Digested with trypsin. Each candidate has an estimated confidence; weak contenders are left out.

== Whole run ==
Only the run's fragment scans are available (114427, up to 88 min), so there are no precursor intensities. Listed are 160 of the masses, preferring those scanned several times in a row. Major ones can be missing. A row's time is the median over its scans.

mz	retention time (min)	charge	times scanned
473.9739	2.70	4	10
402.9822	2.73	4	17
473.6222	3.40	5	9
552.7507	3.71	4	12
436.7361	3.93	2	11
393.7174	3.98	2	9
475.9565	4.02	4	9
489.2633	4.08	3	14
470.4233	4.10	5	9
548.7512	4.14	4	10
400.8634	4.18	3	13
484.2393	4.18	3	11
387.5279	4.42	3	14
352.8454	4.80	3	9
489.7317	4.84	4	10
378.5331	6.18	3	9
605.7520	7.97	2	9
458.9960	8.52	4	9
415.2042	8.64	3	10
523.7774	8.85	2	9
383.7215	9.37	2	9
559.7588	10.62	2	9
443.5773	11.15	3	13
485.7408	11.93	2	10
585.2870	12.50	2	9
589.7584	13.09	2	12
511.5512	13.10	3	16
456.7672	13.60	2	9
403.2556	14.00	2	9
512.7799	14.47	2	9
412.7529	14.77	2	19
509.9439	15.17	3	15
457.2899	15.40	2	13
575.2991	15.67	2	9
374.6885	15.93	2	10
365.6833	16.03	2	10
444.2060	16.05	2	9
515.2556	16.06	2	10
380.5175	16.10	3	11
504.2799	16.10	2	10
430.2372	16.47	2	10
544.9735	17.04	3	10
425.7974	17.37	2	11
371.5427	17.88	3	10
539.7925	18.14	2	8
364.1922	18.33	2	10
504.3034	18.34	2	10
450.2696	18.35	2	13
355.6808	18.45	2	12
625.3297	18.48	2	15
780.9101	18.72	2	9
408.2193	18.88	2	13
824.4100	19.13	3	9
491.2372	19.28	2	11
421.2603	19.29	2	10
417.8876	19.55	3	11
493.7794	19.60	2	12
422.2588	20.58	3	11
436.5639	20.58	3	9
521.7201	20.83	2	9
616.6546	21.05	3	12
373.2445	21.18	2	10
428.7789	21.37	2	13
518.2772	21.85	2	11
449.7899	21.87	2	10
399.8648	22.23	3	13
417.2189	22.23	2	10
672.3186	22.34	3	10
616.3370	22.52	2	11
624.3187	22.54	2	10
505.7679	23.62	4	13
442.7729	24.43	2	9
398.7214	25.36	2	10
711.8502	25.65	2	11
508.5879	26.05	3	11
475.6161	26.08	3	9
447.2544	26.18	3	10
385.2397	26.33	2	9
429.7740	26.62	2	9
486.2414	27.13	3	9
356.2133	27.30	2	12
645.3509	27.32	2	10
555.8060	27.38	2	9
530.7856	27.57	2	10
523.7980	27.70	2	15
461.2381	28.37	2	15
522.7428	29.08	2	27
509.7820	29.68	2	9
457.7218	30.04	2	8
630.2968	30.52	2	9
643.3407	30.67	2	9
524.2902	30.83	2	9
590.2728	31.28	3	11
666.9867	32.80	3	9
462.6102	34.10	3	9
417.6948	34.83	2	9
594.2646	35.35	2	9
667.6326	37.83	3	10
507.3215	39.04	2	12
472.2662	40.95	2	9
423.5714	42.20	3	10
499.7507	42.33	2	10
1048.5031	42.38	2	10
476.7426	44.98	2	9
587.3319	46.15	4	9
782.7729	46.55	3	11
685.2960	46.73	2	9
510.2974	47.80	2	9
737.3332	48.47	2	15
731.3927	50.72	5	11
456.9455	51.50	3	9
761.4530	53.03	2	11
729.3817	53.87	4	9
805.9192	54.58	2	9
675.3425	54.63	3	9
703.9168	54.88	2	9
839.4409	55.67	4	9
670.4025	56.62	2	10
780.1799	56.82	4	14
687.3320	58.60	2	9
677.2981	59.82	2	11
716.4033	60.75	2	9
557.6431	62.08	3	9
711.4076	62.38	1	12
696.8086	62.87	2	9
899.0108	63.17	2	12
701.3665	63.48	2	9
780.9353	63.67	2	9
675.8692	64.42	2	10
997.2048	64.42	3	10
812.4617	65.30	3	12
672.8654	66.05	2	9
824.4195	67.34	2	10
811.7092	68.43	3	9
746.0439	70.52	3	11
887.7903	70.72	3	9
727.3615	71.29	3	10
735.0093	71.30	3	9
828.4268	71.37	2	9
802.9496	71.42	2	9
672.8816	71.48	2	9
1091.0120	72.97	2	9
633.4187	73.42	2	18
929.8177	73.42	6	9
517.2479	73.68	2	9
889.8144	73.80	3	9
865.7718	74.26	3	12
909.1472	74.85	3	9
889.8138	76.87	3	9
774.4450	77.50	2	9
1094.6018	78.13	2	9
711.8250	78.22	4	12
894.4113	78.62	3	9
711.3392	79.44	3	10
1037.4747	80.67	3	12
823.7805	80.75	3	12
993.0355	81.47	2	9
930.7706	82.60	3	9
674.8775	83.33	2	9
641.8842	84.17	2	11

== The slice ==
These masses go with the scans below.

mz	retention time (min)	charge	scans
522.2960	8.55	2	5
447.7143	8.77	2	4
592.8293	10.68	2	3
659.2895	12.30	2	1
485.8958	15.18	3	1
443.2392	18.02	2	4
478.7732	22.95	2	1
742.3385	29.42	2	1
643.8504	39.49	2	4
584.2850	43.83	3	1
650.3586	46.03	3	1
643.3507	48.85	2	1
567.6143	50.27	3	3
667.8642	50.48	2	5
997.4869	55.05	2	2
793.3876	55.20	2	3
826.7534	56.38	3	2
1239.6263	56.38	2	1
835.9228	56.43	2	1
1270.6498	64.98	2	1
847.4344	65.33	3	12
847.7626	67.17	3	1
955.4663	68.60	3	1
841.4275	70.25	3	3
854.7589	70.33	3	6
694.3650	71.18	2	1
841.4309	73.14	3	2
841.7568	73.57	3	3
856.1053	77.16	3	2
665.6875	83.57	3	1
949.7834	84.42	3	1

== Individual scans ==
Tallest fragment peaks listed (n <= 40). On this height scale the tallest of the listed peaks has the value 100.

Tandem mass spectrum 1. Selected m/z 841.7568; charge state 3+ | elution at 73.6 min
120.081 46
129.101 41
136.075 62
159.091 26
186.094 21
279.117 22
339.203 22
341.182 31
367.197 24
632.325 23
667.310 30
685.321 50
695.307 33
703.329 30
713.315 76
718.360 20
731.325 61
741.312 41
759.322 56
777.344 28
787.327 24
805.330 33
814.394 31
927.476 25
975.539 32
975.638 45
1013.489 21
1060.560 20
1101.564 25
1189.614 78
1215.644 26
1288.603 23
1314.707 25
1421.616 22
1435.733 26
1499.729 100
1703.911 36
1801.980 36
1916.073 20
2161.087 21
Possible peptides: none found

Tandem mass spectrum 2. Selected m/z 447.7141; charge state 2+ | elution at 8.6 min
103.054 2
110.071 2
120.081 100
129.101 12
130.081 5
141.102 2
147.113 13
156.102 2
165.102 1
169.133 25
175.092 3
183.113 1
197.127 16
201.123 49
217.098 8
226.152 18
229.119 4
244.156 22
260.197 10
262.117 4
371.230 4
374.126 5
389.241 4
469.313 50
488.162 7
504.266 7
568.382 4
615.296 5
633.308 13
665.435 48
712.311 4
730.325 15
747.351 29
Possible peptides:
1. FNEDELK	99%
Identified fragments:
mz,ion
120.081,immonium F
129.101,y1-H2O+
147.113,y1+
260.197,y2+
262.117,b2+
371.230,y3-H2O+
389.241,y3+
488.162,internal NEDE
504.266,y4+
615.296,y5-H2O+
633.308,y5+
730.325,y6-NH3+
747.351,y6+

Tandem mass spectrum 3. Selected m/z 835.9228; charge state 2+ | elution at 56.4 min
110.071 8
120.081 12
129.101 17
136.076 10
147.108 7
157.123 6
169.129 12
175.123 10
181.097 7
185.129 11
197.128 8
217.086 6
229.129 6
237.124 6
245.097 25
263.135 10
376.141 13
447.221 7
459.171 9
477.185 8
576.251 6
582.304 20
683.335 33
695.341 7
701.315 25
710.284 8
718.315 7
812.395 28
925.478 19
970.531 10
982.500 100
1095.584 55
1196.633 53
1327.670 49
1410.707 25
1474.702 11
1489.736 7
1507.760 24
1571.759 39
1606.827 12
Possible peptides:
1. PM(+15.99)MTLRLETPYFR	80%
2. P(+15.99)MMTLRLETPYFR	15%
Identified fragments (top candidate):
mz,ion
120.081,immonium F
136.076,immonium Y
181.097,b2-CH4SO+
245.097,b2+
376.141,b3+
459.171,b4-H2O+
477.185,b4+
582.304,y4+
812.395,y6+
925.478,y7+

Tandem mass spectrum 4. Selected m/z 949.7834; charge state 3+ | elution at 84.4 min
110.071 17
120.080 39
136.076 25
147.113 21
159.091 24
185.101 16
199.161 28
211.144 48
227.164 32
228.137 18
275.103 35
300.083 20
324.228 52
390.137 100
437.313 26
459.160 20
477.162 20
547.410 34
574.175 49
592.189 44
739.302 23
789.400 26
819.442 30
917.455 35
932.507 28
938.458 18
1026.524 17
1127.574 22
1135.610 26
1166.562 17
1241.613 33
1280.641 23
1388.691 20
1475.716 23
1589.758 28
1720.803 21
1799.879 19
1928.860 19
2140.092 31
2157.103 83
Possible peptides:
1. (-17.03)-QYDSDVPLLLMNSFNTDNDTAHLIK	90%
Identified fragments:
mz,ion
110.071,immonium H
120.080,immonium F
136.076,immonium Y
147.113,y1+
211.144,internal PL
275.103,b2+
324.228,internal PLL
437.313,internal PLLL
477.162,b4+
574.175,b5-H2O+
592.189,b5+
917.455,y16++
1026.524,y9+
1127.574,b10+
1241.613,y11+
1388.691,y12+
1475.716,y13+
1589.758,y14+
1720.803,b15+
2140.092,y19-NH3+
2157.103,y19+

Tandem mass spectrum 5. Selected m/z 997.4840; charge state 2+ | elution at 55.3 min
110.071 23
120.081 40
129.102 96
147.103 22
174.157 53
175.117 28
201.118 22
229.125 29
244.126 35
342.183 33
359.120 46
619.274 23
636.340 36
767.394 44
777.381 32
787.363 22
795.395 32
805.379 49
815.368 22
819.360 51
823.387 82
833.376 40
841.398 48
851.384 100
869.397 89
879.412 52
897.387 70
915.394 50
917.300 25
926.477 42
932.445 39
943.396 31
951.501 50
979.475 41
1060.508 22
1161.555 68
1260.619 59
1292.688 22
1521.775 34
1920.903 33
Possible peptides:
1. DQDIFIVTQIGSGDVNDR selected as M+2	90%
Identified fragments:
mz,ion
120.081,immonium F
175.117,y1+
359.120,b3+
619.274,b5+
819.360,y8+
932.445,y9+
1060.508,y10+
1161.555,y11+
1260.619,y12+

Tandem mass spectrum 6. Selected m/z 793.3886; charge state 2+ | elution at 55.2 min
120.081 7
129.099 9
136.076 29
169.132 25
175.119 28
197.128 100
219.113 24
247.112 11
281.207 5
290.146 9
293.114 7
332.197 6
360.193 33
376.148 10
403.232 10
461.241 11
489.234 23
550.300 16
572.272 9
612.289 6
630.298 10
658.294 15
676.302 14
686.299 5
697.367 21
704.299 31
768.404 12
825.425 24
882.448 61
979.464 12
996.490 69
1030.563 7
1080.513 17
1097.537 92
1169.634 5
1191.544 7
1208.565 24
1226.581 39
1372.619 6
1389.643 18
Possible peptides: no reliable match

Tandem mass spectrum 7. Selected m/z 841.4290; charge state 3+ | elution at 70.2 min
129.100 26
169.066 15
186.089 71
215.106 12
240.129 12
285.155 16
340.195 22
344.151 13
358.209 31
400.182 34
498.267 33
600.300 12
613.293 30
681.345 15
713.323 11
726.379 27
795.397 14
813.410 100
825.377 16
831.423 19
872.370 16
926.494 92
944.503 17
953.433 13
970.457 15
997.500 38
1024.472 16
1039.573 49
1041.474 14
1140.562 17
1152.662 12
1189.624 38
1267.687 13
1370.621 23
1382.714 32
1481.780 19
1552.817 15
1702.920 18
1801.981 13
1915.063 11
Possible peptides: no confident match

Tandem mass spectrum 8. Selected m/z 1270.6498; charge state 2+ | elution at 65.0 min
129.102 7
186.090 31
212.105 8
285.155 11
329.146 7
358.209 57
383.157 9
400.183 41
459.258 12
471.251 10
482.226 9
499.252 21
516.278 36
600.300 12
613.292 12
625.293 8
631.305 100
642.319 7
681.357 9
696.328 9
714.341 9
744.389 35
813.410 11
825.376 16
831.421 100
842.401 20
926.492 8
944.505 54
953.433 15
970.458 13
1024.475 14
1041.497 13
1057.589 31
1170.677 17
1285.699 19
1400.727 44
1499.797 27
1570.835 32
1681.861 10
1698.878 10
Possible peptides:
1. ANVDVTNQQAVDDLLLSLDGTPNK	99%
Identified fragments:
mz,ion
129.102,y1-H2O+
186.090,b2+
285.155,b3+
329.146,internal NVD
358.209,y3+
383.157,b4-NH3+
400.183,b4+
459.258,y4+
482.226,b5-NH3+
499.252,b5+
516.278,y5+
600.300,b6+
613.292,y6-H2O+
631.305,y6+
696.328,b7-H2O+
714.341,b7+
744.389,y7+
813.410,y8-H2O+
825.376,b8-NH3+
831.421,y8+
842.401,b8+
926.492,y9-H2O+
944.505,y9+
953.433,b9-NH3+
970.458,b9+
1024.475,b10-NH3+
1041.497,b10+
1057.589,y10+
1170.677,y11+
1285.699,y12+
1400.727,y13+
1499.797,y14+
1570.835,y15+
1681.861,y16-NH3+
1698.878,y16+

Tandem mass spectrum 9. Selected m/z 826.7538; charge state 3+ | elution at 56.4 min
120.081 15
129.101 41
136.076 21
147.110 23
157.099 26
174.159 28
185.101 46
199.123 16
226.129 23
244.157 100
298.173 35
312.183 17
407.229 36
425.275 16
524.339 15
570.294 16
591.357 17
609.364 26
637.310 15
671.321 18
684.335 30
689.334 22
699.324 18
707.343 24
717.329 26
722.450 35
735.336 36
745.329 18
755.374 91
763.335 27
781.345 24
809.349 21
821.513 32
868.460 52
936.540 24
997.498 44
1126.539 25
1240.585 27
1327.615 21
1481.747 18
Possible peptides: none found

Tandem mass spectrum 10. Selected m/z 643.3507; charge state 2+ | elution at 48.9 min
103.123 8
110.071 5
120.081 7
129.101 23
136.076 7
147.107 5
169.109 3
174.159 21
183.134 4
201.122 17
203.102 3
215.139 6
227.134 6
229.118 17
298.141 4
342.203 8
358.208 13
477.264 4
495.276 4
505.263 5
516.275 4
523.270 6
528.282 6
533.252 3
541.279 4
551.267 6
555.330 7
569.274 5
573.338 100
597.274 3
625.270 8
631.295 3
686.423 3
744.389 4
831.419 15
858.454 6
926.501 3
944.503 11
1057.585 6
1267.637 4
Relative to scan 8, the neutral mass is about 1254.60 Da lighter. Recurring here: scan 8's y3+, y5+, y7+, y8+, y9+ and y10+.
Possible peptides:
1. DLLLSLDGTPNK	99%
Identified fragments:
mz,ion
129.101,y1-H2O+
201.122,a2+
229.118,b2+
342.203,b3+
358.208,y3+
516.275,y5+
744.389,y7+
831.419,y8+
926.501,y9-H2O+
944.503,y9+
1057.585,y10+

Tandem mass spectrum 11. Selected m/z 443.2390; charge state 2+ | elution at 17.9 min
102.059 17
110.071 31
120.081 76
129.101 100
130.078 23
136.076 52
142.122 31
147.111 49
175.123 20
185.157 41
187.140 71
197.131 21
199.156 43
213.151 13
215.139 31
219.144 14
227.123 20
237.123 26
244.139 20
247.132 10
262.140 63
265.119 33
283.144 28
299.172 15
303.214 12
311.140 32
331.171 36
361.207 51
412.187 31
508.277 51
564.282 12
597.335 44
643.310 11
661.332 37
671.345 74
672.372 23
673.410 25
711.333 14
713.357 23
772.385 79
Possible peptides:
1. ITYFVDK	99%
Identified fragments:
mz,ion
120.081,immonium F
129.101,y1-H2O+
136.076,immonium Y
147.111,y1+
197.131,b2-H2O+
215.139,b2+
262.140,y2+
361.207,y3+
412.187,internal TYF
508.277,y4+
671.345,y5+
772.385,y6+

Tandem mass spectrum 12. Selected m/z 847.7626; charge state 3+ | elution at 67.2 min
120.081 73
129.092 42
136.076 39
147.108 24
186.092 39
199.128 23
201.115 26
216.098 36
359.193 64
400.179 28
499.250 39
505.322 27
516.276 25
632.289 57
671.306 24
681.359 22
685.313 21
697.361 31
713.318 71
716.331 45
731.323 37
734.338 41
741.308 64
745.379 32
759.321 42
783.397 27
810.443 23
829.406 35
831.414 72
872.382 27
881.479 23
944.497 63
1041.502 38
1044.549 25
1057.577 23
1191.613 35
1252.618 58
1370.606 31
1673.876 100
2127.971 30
Possible peptides:
1. ANVDVTNQQAVDDLLLSLDGTPNK selected as M+1	60%
2. ANVDVTNQQAVDDLLLSLDGTPN(+0.98)K	10%
3. none of these	30%
Identified fragments (top candidate):
mz,ion
400.179,b4+
499.250,b5+
516.276,y5+
831.414,y8+
944.497,y9+
1041.502,b10+
1057.577,y10+
1370.606,b13+

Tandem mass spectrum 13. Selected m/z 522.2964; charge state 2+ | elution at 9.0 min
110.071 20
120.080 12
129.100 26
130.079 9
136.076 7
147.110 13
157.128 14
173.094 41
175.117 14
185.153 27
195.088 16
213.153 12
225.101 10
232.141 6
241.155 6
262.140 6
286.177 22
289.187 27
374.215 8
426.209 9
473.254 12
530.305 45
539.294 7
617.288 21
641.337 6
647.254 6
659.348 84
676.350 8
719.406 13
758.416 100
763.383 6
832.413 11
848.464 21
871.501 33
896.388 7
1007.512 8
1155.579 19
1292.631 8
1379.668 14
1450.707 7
Possible peptides:
1. TAIVEGVAQR	99%
Identified fragments:
mz,ion
173.094,b2+
175.117,y1+
286.177,b3+
374.215,y3+
530.305,y5+
641.337,y6-H2O+
659.348,y6+
758.416,y7+
871.501,y8+

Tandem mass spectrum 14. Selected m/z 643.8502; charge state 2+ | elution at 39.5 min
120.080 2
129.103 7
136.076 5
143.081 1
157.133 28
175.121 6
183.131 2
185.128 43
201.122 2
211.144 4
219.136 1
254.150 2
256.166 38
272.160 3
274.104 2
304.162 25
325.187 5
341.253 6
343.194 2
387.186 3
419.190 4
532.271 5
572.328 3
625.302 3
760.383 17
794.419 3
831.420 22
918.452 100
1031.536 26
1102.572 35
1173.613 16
Possible peptides:
1. IAAISADLIDER	99%
Identified fragments:
mz,ion
143.081,internal AA
157.133,a2+
175.121,y1+
185.128,b2+
201.122,internal IS
254.150,internal AIS-H2O
256.166,b3+
272.160,internal AIS
274.104,internal SAD
304.162,y2+
387.186,internal ISAD
419.190,y3+
532.271,y4+
760.383,y6+
831.420,y7+
918.452,y8+
1031.536,y9+
1102.572,y10+
1173.613,y11+

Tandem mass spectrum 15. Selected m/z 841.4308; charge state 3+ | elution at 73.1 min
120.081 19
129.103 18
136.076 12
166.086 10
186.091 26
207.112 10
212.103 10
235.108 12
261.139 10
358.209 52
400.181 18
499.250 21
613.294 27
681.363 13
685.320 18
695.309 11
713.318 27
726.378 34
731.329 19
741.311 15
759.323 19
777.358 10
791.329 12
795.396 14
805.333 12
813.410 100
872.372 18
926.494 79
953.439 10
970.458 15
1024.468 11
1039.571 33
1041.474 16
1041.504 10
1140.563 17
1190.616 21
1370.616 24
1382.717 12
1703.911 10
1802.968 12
Against scan 8, this peptide measures about 18.01 Da lighter. Shared peaks include scan 8's b4+, b5+, b9+, b10+ and y3+. Shifted by that mass: that scan's y6+ to 613.294, y7+ to 726.378, y8+ to 813.410, y9+ to 926.494, y10+ to 1039.571.
Possible peptides:
1. ANVDVTNQQAVDDLLLSLDGT(-18.01)PNK	50%
2. ANVDVTNQQAVDDLLLSLD(-18.01)GTPNK	40%
Identified fragments (top candidate):
mz,ion
129.103,y1-H2O+
212.103,internal PN
358.209,y3+
400.181,b4+
499.250,b5+
613.294,y6+
726.378,y7+
795.396,y8-H2O+
813.410,y8+
926.494,y9+
953.439,b9-NH3+
970.458,b9+
1024.468,b10-NH3+
1039.571,y10+
1041.504,b10+
1140.563,b11+
1370.616,b13+
1382.717,y13+

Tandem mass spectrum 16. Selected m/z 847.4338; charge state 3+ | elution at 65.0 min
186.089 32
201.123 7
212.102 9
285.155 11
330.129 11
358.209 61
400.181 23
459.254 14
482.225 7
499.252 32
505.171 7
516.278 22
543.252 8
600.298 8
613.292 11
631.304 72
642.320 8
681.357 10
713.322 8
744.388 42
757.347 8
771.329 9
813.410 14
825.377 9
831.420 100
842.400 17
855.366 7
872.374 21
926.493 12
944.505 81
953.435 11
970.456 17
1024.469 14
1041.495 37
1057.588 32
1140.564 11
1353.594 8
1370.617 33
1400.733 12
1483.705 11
Same neutral mass as scan 8, in a different charge state and at about the same time. Recurring here: scan 8's y4+, y5+, y6+, y7+, y8+, y9+, y10+ and y13+.
Possible peptides:
1. ANVDVTNQQAVDDLLLSLDGTPNK	99%
Identified fragments:
mz,ion
186.089,b2+
201.123,internal VT
212.102,internal PN
285.155,b3+
330.129,internal VDD
358.209,y3+
400.181,b4+
459.254,y4+
482.225,b5-NH3+
499.252,b5+
516.278,y5+
600.298,b6+
613.292,y6-H2O+
631.304,y6+
744.388,y7+
813.410,y8-H2O+
825.377,b8-NH3+
831.420,y8+
842.400,b8+
926.493,y9-H2O+
944.505,y9+
953.435,b9-NH3+
970.456,b9+
1024.469,b10-NH3+
1041.495,b10+
1057.588,y10+
1140.564,b11+
1353.594,b13-NH3+
1370.617,b13+
1400.733,y13+
1483.705,b14+

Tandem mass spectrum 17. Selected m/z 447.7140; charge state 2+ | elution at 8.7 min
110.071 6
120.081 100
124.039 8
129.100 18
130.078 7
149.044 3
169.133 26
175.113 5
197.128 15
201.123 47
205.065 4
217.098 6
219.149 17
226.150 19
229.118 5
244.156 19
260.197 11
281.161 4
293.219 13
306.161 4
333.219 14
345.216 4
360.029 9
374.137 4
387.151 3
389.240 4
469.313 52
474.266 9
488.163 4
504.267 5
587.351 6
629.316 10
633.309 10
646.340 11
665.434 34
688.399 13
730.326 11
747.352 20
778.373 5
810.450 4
The same precursor as scan 2 and at about the same time. Shared peaks include scan 2's y2+, y3+, y4+, y5+ and y6+.
Possible peptides:
1. FNEDELK	99%
Identified fragments:
mz,ion
120.081,immonium F
260.197,y2+
374.137,b3-NH3+
389.240,y3+
488.163,internal NEDE
504.267,y4+
633.309,y5+
730.326,y6-NH3+
747.352,y6+

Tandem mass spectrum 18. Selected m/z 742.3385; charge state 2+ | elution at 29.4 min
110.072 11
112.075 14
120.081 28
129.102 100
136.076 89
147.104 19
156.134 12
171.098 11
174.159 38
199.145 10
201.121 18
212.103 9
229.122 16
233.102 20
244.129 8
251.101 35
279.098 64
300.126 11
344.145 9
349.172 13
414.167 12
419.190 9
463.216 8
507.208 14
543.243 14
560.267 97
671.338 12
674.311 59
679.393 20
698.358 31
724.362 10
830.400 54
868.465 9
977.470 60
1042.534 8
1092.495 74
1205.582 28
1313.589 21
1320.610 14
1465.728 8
Possible peptides:
1. YDLDFK(+27.99)NPNSDK	90%
Identified fragments:
mz,ion
120.081,immonium F
129.102,y1-H2O+
136.076,immonium Y
212.103,internal NP
244.129,y2-H2O+
251.101,a2+
279.098,b2+
344.145,internal DLD
349.172,y3+
419.190,internal DFK(+27.99)
463.216,y4+
507.208,b4+
543.243,y5-NH3+
560.267,y5+
674.311,y6+
830.400,y7+
977.470,y8+
1092.495,y9+
1205.582,y10+
1320.610,y11+

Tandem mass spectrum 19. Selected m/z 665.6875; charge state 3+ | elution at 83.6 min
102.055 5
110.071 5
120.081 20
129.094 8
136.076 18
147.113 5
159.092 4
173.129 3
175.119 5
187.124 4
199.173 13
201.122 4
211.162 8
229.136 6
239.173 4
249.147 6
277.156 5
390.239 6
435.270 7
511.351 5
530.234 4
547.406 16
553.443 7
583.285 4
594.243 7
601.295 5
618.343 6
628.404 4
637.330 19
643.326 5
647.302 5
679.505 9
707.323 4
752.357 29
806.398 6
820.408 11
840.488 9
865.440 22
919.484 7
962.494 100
Possible peptides:
1. ILYLDSDVLPLDSDIFR selected as M+1	99%
Identified fragments:
mz,ion
120.081,immonium F
136.076,immonium Y
175.119,y1+
277.156,internal LY
390.239,b3+
435.270,y3+
618.343,b5+
637.330,y5+
752.357,y6+
820.408,b7+
865.440,y7+
919.484,b8+
962.494,y8+

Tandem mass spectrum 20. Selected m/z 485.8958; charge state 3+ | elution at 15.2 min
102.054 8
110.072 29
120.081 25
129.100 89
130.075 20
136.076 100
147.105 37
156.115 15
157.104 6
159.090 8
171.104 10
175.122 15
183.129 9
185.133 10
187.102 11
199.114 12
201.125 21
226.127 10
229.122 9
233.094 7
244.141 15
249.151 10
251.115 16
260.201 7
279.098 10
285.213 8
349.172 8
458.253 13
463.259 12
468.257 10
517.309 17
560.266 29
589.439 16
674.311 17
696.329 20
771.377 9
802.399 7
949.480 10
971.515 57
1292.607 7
Against scan 18, this peptide measures about 28.00 Da lighter. Recurring here: scan 18's b2+, y3+, y5+ and y6+. Moved by the same mass: scan 18's y7+ to 802.399, y8+ to 949.480, y11+ to 1292.607.
Possible peptides:
1. YDLDFKNPNSDK	99%
Identified fragments:
mz,ion
120.081,immonium F
136.076,immonium Y
279.098,b2+
349.172,y3+
560.266,y5+
674.311,y6+
802.399,y7+
949.480,y8+
1292.607,y11+

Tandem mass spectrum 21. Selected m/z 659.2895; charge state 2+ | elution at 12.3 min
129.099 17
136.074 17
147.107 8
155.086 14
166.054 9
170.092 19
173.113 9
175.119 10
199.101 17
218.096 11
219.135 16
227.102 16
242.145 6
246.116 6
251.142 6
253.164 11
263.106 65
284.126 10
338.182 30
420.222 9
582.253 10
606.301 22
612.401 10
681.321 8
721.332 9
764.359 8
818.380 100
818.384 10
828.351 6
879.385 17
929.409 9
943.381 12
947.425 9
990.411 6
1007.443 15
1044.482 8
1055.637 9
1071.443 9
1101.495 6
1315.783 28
Possible peptides:
1. ESGPEPDWSSAR	99%
Identified fragments:
mz,ion
175.119,y1+
284.126,internal GPE
420.222,y4+
606.301,y5+
721.332,y6+
818.380,y7+
929.409,y8-H2O+
947.425,y8+
1044.482,y9+
1101.495,y10+
Probable second peptide in the scan: NMQDM(+15.99)VEDYR, charge 2, m/z 658.76; its peaks: y2+ 338.182, y4+ 582.253, y5+ 681.321, y7+ 943.381, y8+ 1071.443

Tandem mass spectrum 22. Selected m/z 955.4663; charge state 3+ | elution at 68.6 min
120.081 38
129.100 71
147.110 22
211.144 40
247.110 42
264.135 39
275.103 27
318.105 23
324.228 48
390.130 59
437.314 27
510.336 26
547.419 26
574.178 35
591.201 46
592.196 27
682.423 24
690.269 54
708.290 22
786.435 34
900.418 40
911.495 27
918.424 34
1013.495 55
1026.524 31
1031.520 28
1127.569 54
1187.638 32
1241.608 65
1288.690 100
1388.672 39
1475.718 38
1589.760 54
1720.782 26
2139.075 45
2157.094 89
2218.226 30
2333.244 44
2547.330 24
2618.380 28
Relative to scan 4, this peptide measures about 17.05 Da heavier. The peaks in common include that scan's y1+, y9+, y11+, y12+, y13+, y14+ and y19+.
Possible peptides:
1. QYDSDVPLLLMNSFNTDNDTAHLIK	99%
Identified fragments:
mz,ion
120.081,immonium F
147.110,y1+
211.144,internal PL
264.135,a2+
275.103,b2-NH3+
324.228,internal PLL
390.130,b3-NH3+
437.314,internal PLLL
510.336,y4+
591.201,b5-H2O+
592.196,b5-NH3+
682.423,y6+
690.269,b6-H2O+
708.290,b6+
900.418,b8-H2O+
911.495,y8+
918.424,b8+
1013.495,b9-H2O+
1026.524,y9+
1031.520,b9+
1127.569,y10+
1241.608,y11+
1388.672,y12+
1475.718,y13+
1589.760,y14+
1720.782,y15+
2139.075,y19-H2O+
2157.094,y19+

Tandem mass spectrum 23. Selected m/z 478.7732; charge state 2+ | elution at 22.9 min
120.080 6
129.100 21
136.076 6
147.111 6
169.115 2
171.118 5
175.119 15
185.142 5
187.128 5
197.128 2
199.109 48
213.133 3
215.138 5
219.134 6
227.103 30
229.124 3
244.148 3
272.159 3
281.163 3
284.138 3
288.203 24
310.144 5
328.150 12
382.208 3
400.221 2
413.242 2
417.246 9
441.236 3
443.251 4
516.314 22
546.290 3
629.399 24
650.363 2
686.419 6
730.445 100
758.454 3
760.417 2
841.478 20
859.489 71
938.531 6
Possible peptides:
1. PETLVIER	40%
2. EPTLVIER	15%
3. EPTIVIER	15%
4. none of these	30%
Identified fragments (top candidate):
mz,ion
175.119,y1+
197.128,internal TL-H2O
199.109,a2+
215.138,internal TL
227.103,b2+
328.150,b3+
400.221,y3-NH3+
413.242,a4+
417.246,y3+
441.236,b4+
443.251,internal ETLV
516.314,y4+
629.399,y5+
730.445,y6+
841.478,y7-H2O+
859.489,y7+

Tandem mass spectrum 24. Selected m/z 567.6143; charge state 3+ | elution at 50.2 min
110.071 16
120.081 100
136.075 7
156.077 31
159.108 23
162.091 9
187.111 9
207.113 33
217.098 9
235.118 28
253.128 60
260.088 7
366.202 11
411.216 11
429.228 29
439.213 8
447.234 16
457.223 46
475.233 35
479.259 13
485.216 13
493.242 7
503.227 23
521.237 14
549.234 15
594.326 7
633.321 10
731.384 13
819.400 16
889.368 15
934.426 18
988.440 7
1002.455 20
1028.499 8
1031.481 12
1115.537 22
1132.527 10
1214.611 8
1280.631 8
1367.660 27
Possible peptides:
1. FSVSGDYTLHDILPH	90%
Identified fragments:
mz,ion
110.071,immonium H
120.081,immonium F
136.075,immonium Y
156.077,y1+
207.113,a2+
217.098,b2-H2O+
235.118,y2-H2O+
253.128,y2+
260.088,internal SGD
479.259,internal LHDI
594.326,y5+
731.384,y6+
1280.631,y11+
1367.660,y12+

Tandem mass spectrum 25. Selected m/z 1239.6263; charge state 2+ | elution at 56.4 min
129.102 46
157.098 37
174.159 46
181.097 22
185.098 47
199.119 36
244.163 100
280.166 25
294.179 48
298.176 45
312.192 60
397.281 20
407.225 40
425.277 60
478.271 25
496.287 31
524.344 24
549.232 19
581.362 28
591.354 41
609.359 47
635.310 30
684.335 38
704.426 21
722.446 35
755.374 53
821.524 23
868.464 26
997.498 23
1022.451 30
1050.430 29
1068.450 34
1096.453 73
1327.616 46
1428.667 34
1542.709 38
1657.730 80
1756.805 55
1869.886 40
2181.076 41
Possible peptides: unknown

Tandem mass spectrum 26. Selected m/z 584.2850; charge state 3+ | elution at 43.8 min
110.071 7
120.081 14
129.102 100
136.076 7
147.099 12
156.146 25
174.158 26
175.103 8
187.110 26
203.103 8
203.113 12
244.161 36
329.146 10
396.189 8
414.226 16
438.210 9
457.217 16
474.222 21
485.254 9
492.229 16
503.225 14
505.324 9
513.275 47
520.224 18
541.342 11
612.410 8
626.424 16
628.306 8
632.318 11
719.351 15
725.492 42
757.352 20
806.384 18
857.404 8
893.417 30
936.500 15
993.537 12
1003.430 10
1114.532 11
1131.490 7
Possible peptides:
1. DGKPVMEVSSSFFYR selected as M+2	99%
Identified fragments:
mz,ion
120.081,immonium F
136.076,immonium Y
438.210,y7-H2O++
485.254,y3+
628.306,b6+
632.318,y4+
719.351,y5+
757.352,b7+
806.384,y6+
893.417,y7+

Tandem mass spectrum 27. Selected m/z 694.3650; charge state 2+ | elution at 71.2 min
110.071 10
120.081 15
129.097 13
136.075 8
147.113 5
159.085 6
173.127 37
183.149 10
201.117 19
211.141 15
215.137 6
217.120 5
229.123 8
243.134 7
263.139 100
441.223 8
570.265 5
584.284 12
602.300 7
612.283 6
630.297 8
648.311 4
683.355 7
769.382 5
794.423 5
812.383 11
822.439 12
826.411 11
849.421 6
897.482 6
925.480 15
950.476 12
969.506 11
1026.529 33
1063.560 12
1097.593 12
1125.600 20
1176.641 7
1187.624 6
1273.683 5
Possible peptides:
1. SIIELEHFGVPF	70%
2. none of these	30%
Identified fragments:
mz,ion
110.071,immonium H
120.081,immonium F
173.127,a2+
243.134,internal IE
263.139,y2+
441.223,internal HFGV
822.439,b7+
969.506,b8+
1026.529,b9+
1125.600,b10+
1187.624,y10+

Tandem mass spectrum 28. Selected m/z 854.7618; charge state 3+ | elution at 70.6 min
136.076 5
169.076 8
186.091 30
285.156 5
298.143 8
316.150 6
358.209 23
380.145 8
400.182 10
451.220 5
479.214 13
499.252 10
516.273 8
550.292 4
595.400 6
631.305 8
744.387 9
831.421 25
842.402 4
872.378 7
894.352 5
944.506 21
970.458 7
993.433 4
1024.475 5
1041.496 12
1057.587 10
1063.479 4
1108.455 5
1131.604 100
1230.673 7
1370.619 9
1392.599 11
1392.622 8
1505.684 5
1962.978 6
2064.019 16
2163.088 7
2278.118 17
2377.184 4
Relative to scan 8, this peptide measures about 21.98 Da heavier. Recurring here: scan 8's b10+, y3+, y5+, y6+, y7+, y8+, y9+ and y10+.
Possible peptides:
1. ANVDVTNQQAVDDLLLSLDGTPNK with a sodium ion in place of a proton (+21.982 Da); the site is not settled	90%
Identified fragments:
mz,ion
285.156,b3+
316.150,internal DVT
358.209,y3+
400.182,b4+
479.214,internal D(+21.98)DLL
499.252,b5+
516.273,y5+
631.305,y6+
744.387,y7+
831.421,y8+
842.402,b8+
944.506,y9+
970.458,b9+
1024.475,b10-NH3+
1041.496,b10+
1057.587,y10+
1392.599,b13+
1505.684,b14+
1962.978,y18+
2064.019,y19+
2163.088,y20+
2278.118,y21+
2377.184,y22+

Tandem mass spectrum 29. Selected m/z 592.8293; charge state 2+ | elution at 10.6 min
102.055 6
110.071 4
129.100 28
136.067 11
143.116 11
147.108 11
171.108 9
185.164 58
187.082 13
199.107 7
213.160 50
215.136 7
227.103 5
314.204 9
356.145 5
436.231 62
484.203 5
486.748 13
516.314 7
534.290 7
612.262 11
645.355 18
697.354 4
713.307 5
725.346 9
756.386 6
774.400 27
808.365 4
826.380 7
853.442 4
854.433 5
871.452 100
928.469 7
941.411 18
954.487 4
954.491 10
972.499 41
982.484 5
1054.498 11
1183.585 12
Possible peptides:
1. VLTPEEQQLK	99%
Identified fragments:
mz,ion
102.055,immonium E
185.164,a2+
199.107,internal TP
213.160,b2+
227.103,internal PE
314.204,b3+
356.145,internal PEE
436.231,y7++
484.203,internal PEEQ
486.748,y8++
516.314,y4+
534.290,y9-H2O++
612.262,internal PEEQQ
645.355,y5+
725.346,internal PEEQQL
756.386,y6-H2O+
774.400,y6+
853.442,y7-H2O+
854.433,y7-NH3+
871.452,y7+
954.491,y8-H2O+
972.499,y8+

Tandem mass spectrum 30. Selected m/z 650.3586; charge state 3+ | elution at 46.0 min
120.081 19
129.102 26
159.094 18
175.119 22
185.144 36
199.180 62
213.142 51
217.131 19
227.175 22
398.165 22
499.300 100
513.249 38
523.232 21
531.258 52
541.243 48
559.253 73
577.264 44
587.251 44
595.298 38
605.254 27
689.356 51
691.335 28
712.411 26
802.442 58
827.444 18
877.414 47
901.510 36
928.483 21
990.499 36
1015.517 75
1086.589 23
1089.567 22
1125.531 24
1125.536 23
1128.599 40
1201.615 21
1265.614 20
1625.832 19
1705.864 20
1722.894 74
Possible peptides:
1. ILPFVNHLSTDNVPNIR	99%
Identified fragments:
mz,ion
120.081,immonium F
175.119,y1+
199.180,a2+
227.175,b2+
499.300,y4+
595.298,internal PFVNH
712.411,y6+
827.444,y7+
928.483,y8+
1015.517,y9+
1128.599,y10+
1625.832,y14+
1705.864,y15-NH3+
1722.894,y15+

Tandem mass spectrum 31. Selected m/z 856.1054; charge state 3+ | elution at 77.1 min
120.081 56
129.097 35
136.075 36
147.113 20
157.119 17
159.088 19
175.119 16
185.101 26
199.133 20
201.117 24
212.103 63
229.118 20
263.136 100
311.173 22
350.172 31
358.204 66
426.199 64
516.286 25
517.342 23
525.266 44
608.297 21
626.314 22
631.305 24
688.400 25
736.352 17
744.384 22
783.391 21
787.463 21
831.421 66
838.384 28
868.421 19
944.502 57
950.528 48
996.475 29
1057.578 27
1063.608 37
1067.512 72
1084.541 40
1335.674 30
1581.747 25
Against scan 8, this peptide measures about 26.01 Da heavier. Shared peaks include that scan's y3+, y6+, y7+, y8+, y9+ and y10+. Shifted by that mass: scan 8's b2+ to 212.103, b3+ to 311.173, b4+ to 426.199, b5+ to 525.266, b6+ to 626.314.
Possible peptides:
1. (+26.02)-ANVDVTNQQAVDDLLLSLDGTPNK	90%
Identified fragments:
mz,ion
147.113,y1+
212.103,b2+
229.118,internal DL
311.173,b3+
358.204,y3+
426.199,b4+
525.266,b5+
608.297,b6-H2O+
626.314,b6+
631.305,y6+
744.384,y7+
831.421,y8+
868.421,b8+
944.502,y9+
996.475,b9+
1057.578,y10+
1067.512,b10+

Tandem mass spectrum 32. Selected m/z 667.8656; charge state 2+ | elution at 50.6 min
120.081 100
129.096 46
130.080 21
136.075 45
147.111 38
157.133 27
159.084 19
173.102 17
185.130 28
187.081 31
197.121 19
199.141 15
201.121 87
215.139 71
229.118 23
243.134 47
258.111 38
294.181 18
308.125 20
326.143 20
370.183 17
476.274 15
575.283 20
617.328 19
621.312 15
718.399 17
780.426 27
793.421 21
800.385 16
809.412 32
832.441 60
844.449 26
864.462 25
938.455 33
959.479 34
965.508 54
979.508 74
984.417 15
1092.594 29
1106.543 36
Possible peptides:
1. ELLFNEIETVK	99%
Identified fragments:
mz,ion
120.081,immonium F
147.111,y1+
215.139,a2+
243.134,b2+
476.274,y4+
617.328,b5+
718.399,y6+
832.441,y7+
979.508,y8+
1092.594,y9+

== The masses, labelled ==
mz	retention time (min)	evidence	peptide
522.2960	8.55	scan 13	TAIVEGVAQR
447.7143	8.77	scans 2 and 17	FNEDELK
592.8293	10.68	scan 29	VLTPEEQQLK
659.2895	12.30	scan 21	ESGPEPDWSSAR
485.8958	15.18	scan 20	YDLDFKNPNSDK
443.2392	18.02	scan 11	ITYFVDK
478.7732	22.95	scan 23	PETLVIER (only a guess)
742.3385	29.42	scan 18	YDLDFK(+27.99)NPNSDK
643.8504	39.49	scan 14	IAAISADLIDER
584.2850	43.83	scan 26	DGKPVMEVSSSFFYR selected as M+2
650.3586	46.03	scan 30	ILPFVNHLSTDNVPNIR
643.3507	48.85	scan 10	DLLLSLDGTPNK
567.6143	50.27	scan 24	FSVSGDYTLHDILPH
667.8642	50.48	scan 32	ELLFNEIETVK
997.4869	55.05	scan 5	DQDIFIVTQIGSGDVNDR selected as M+2
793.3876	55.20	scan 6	unassigned
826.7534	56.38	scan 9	unassigned
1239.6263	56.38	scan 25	unassigned
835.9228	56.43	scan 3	PM(+15.99)MTLRLETPYFR (site uncertain)
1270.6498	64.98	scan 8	ANVDVTNQQAVDDLLLSLDGTPNK
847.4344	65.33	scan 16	ANVDVTNQQAVDDLLLSLDGTPNK
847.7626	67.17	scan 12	ANVDVTNQQAVDDLLLSLDGTPNK selected as M+1 (uncertain)
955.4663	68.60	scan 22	QYDSDVPLLLMNSFNTDNDTAHLIK
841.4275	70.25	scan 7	unassigned
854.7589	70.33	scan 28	ANVDVTNQQAVDDLLLSLDGTPNK plus a sodium ion in place of a proton (+21.982 Da), site not determined
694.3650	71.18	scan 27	SIIELEHFGVPF (uncertain)
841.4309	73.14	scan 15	ANVDVTNQQAVDDLLLSLDGT(-18.01)PNK (site uncertain)
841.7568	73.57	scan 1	unassigned
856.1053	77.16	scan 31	(+26.02)-ANVDVTNQQAVDDLLLSLDGTPNK
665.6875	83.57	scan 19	ILYLDSDVLPLDSDIFR selected as M+1
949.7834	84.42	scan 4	(-17.03)-QYDSDVPLLLMNSFNTDNDTAHLIK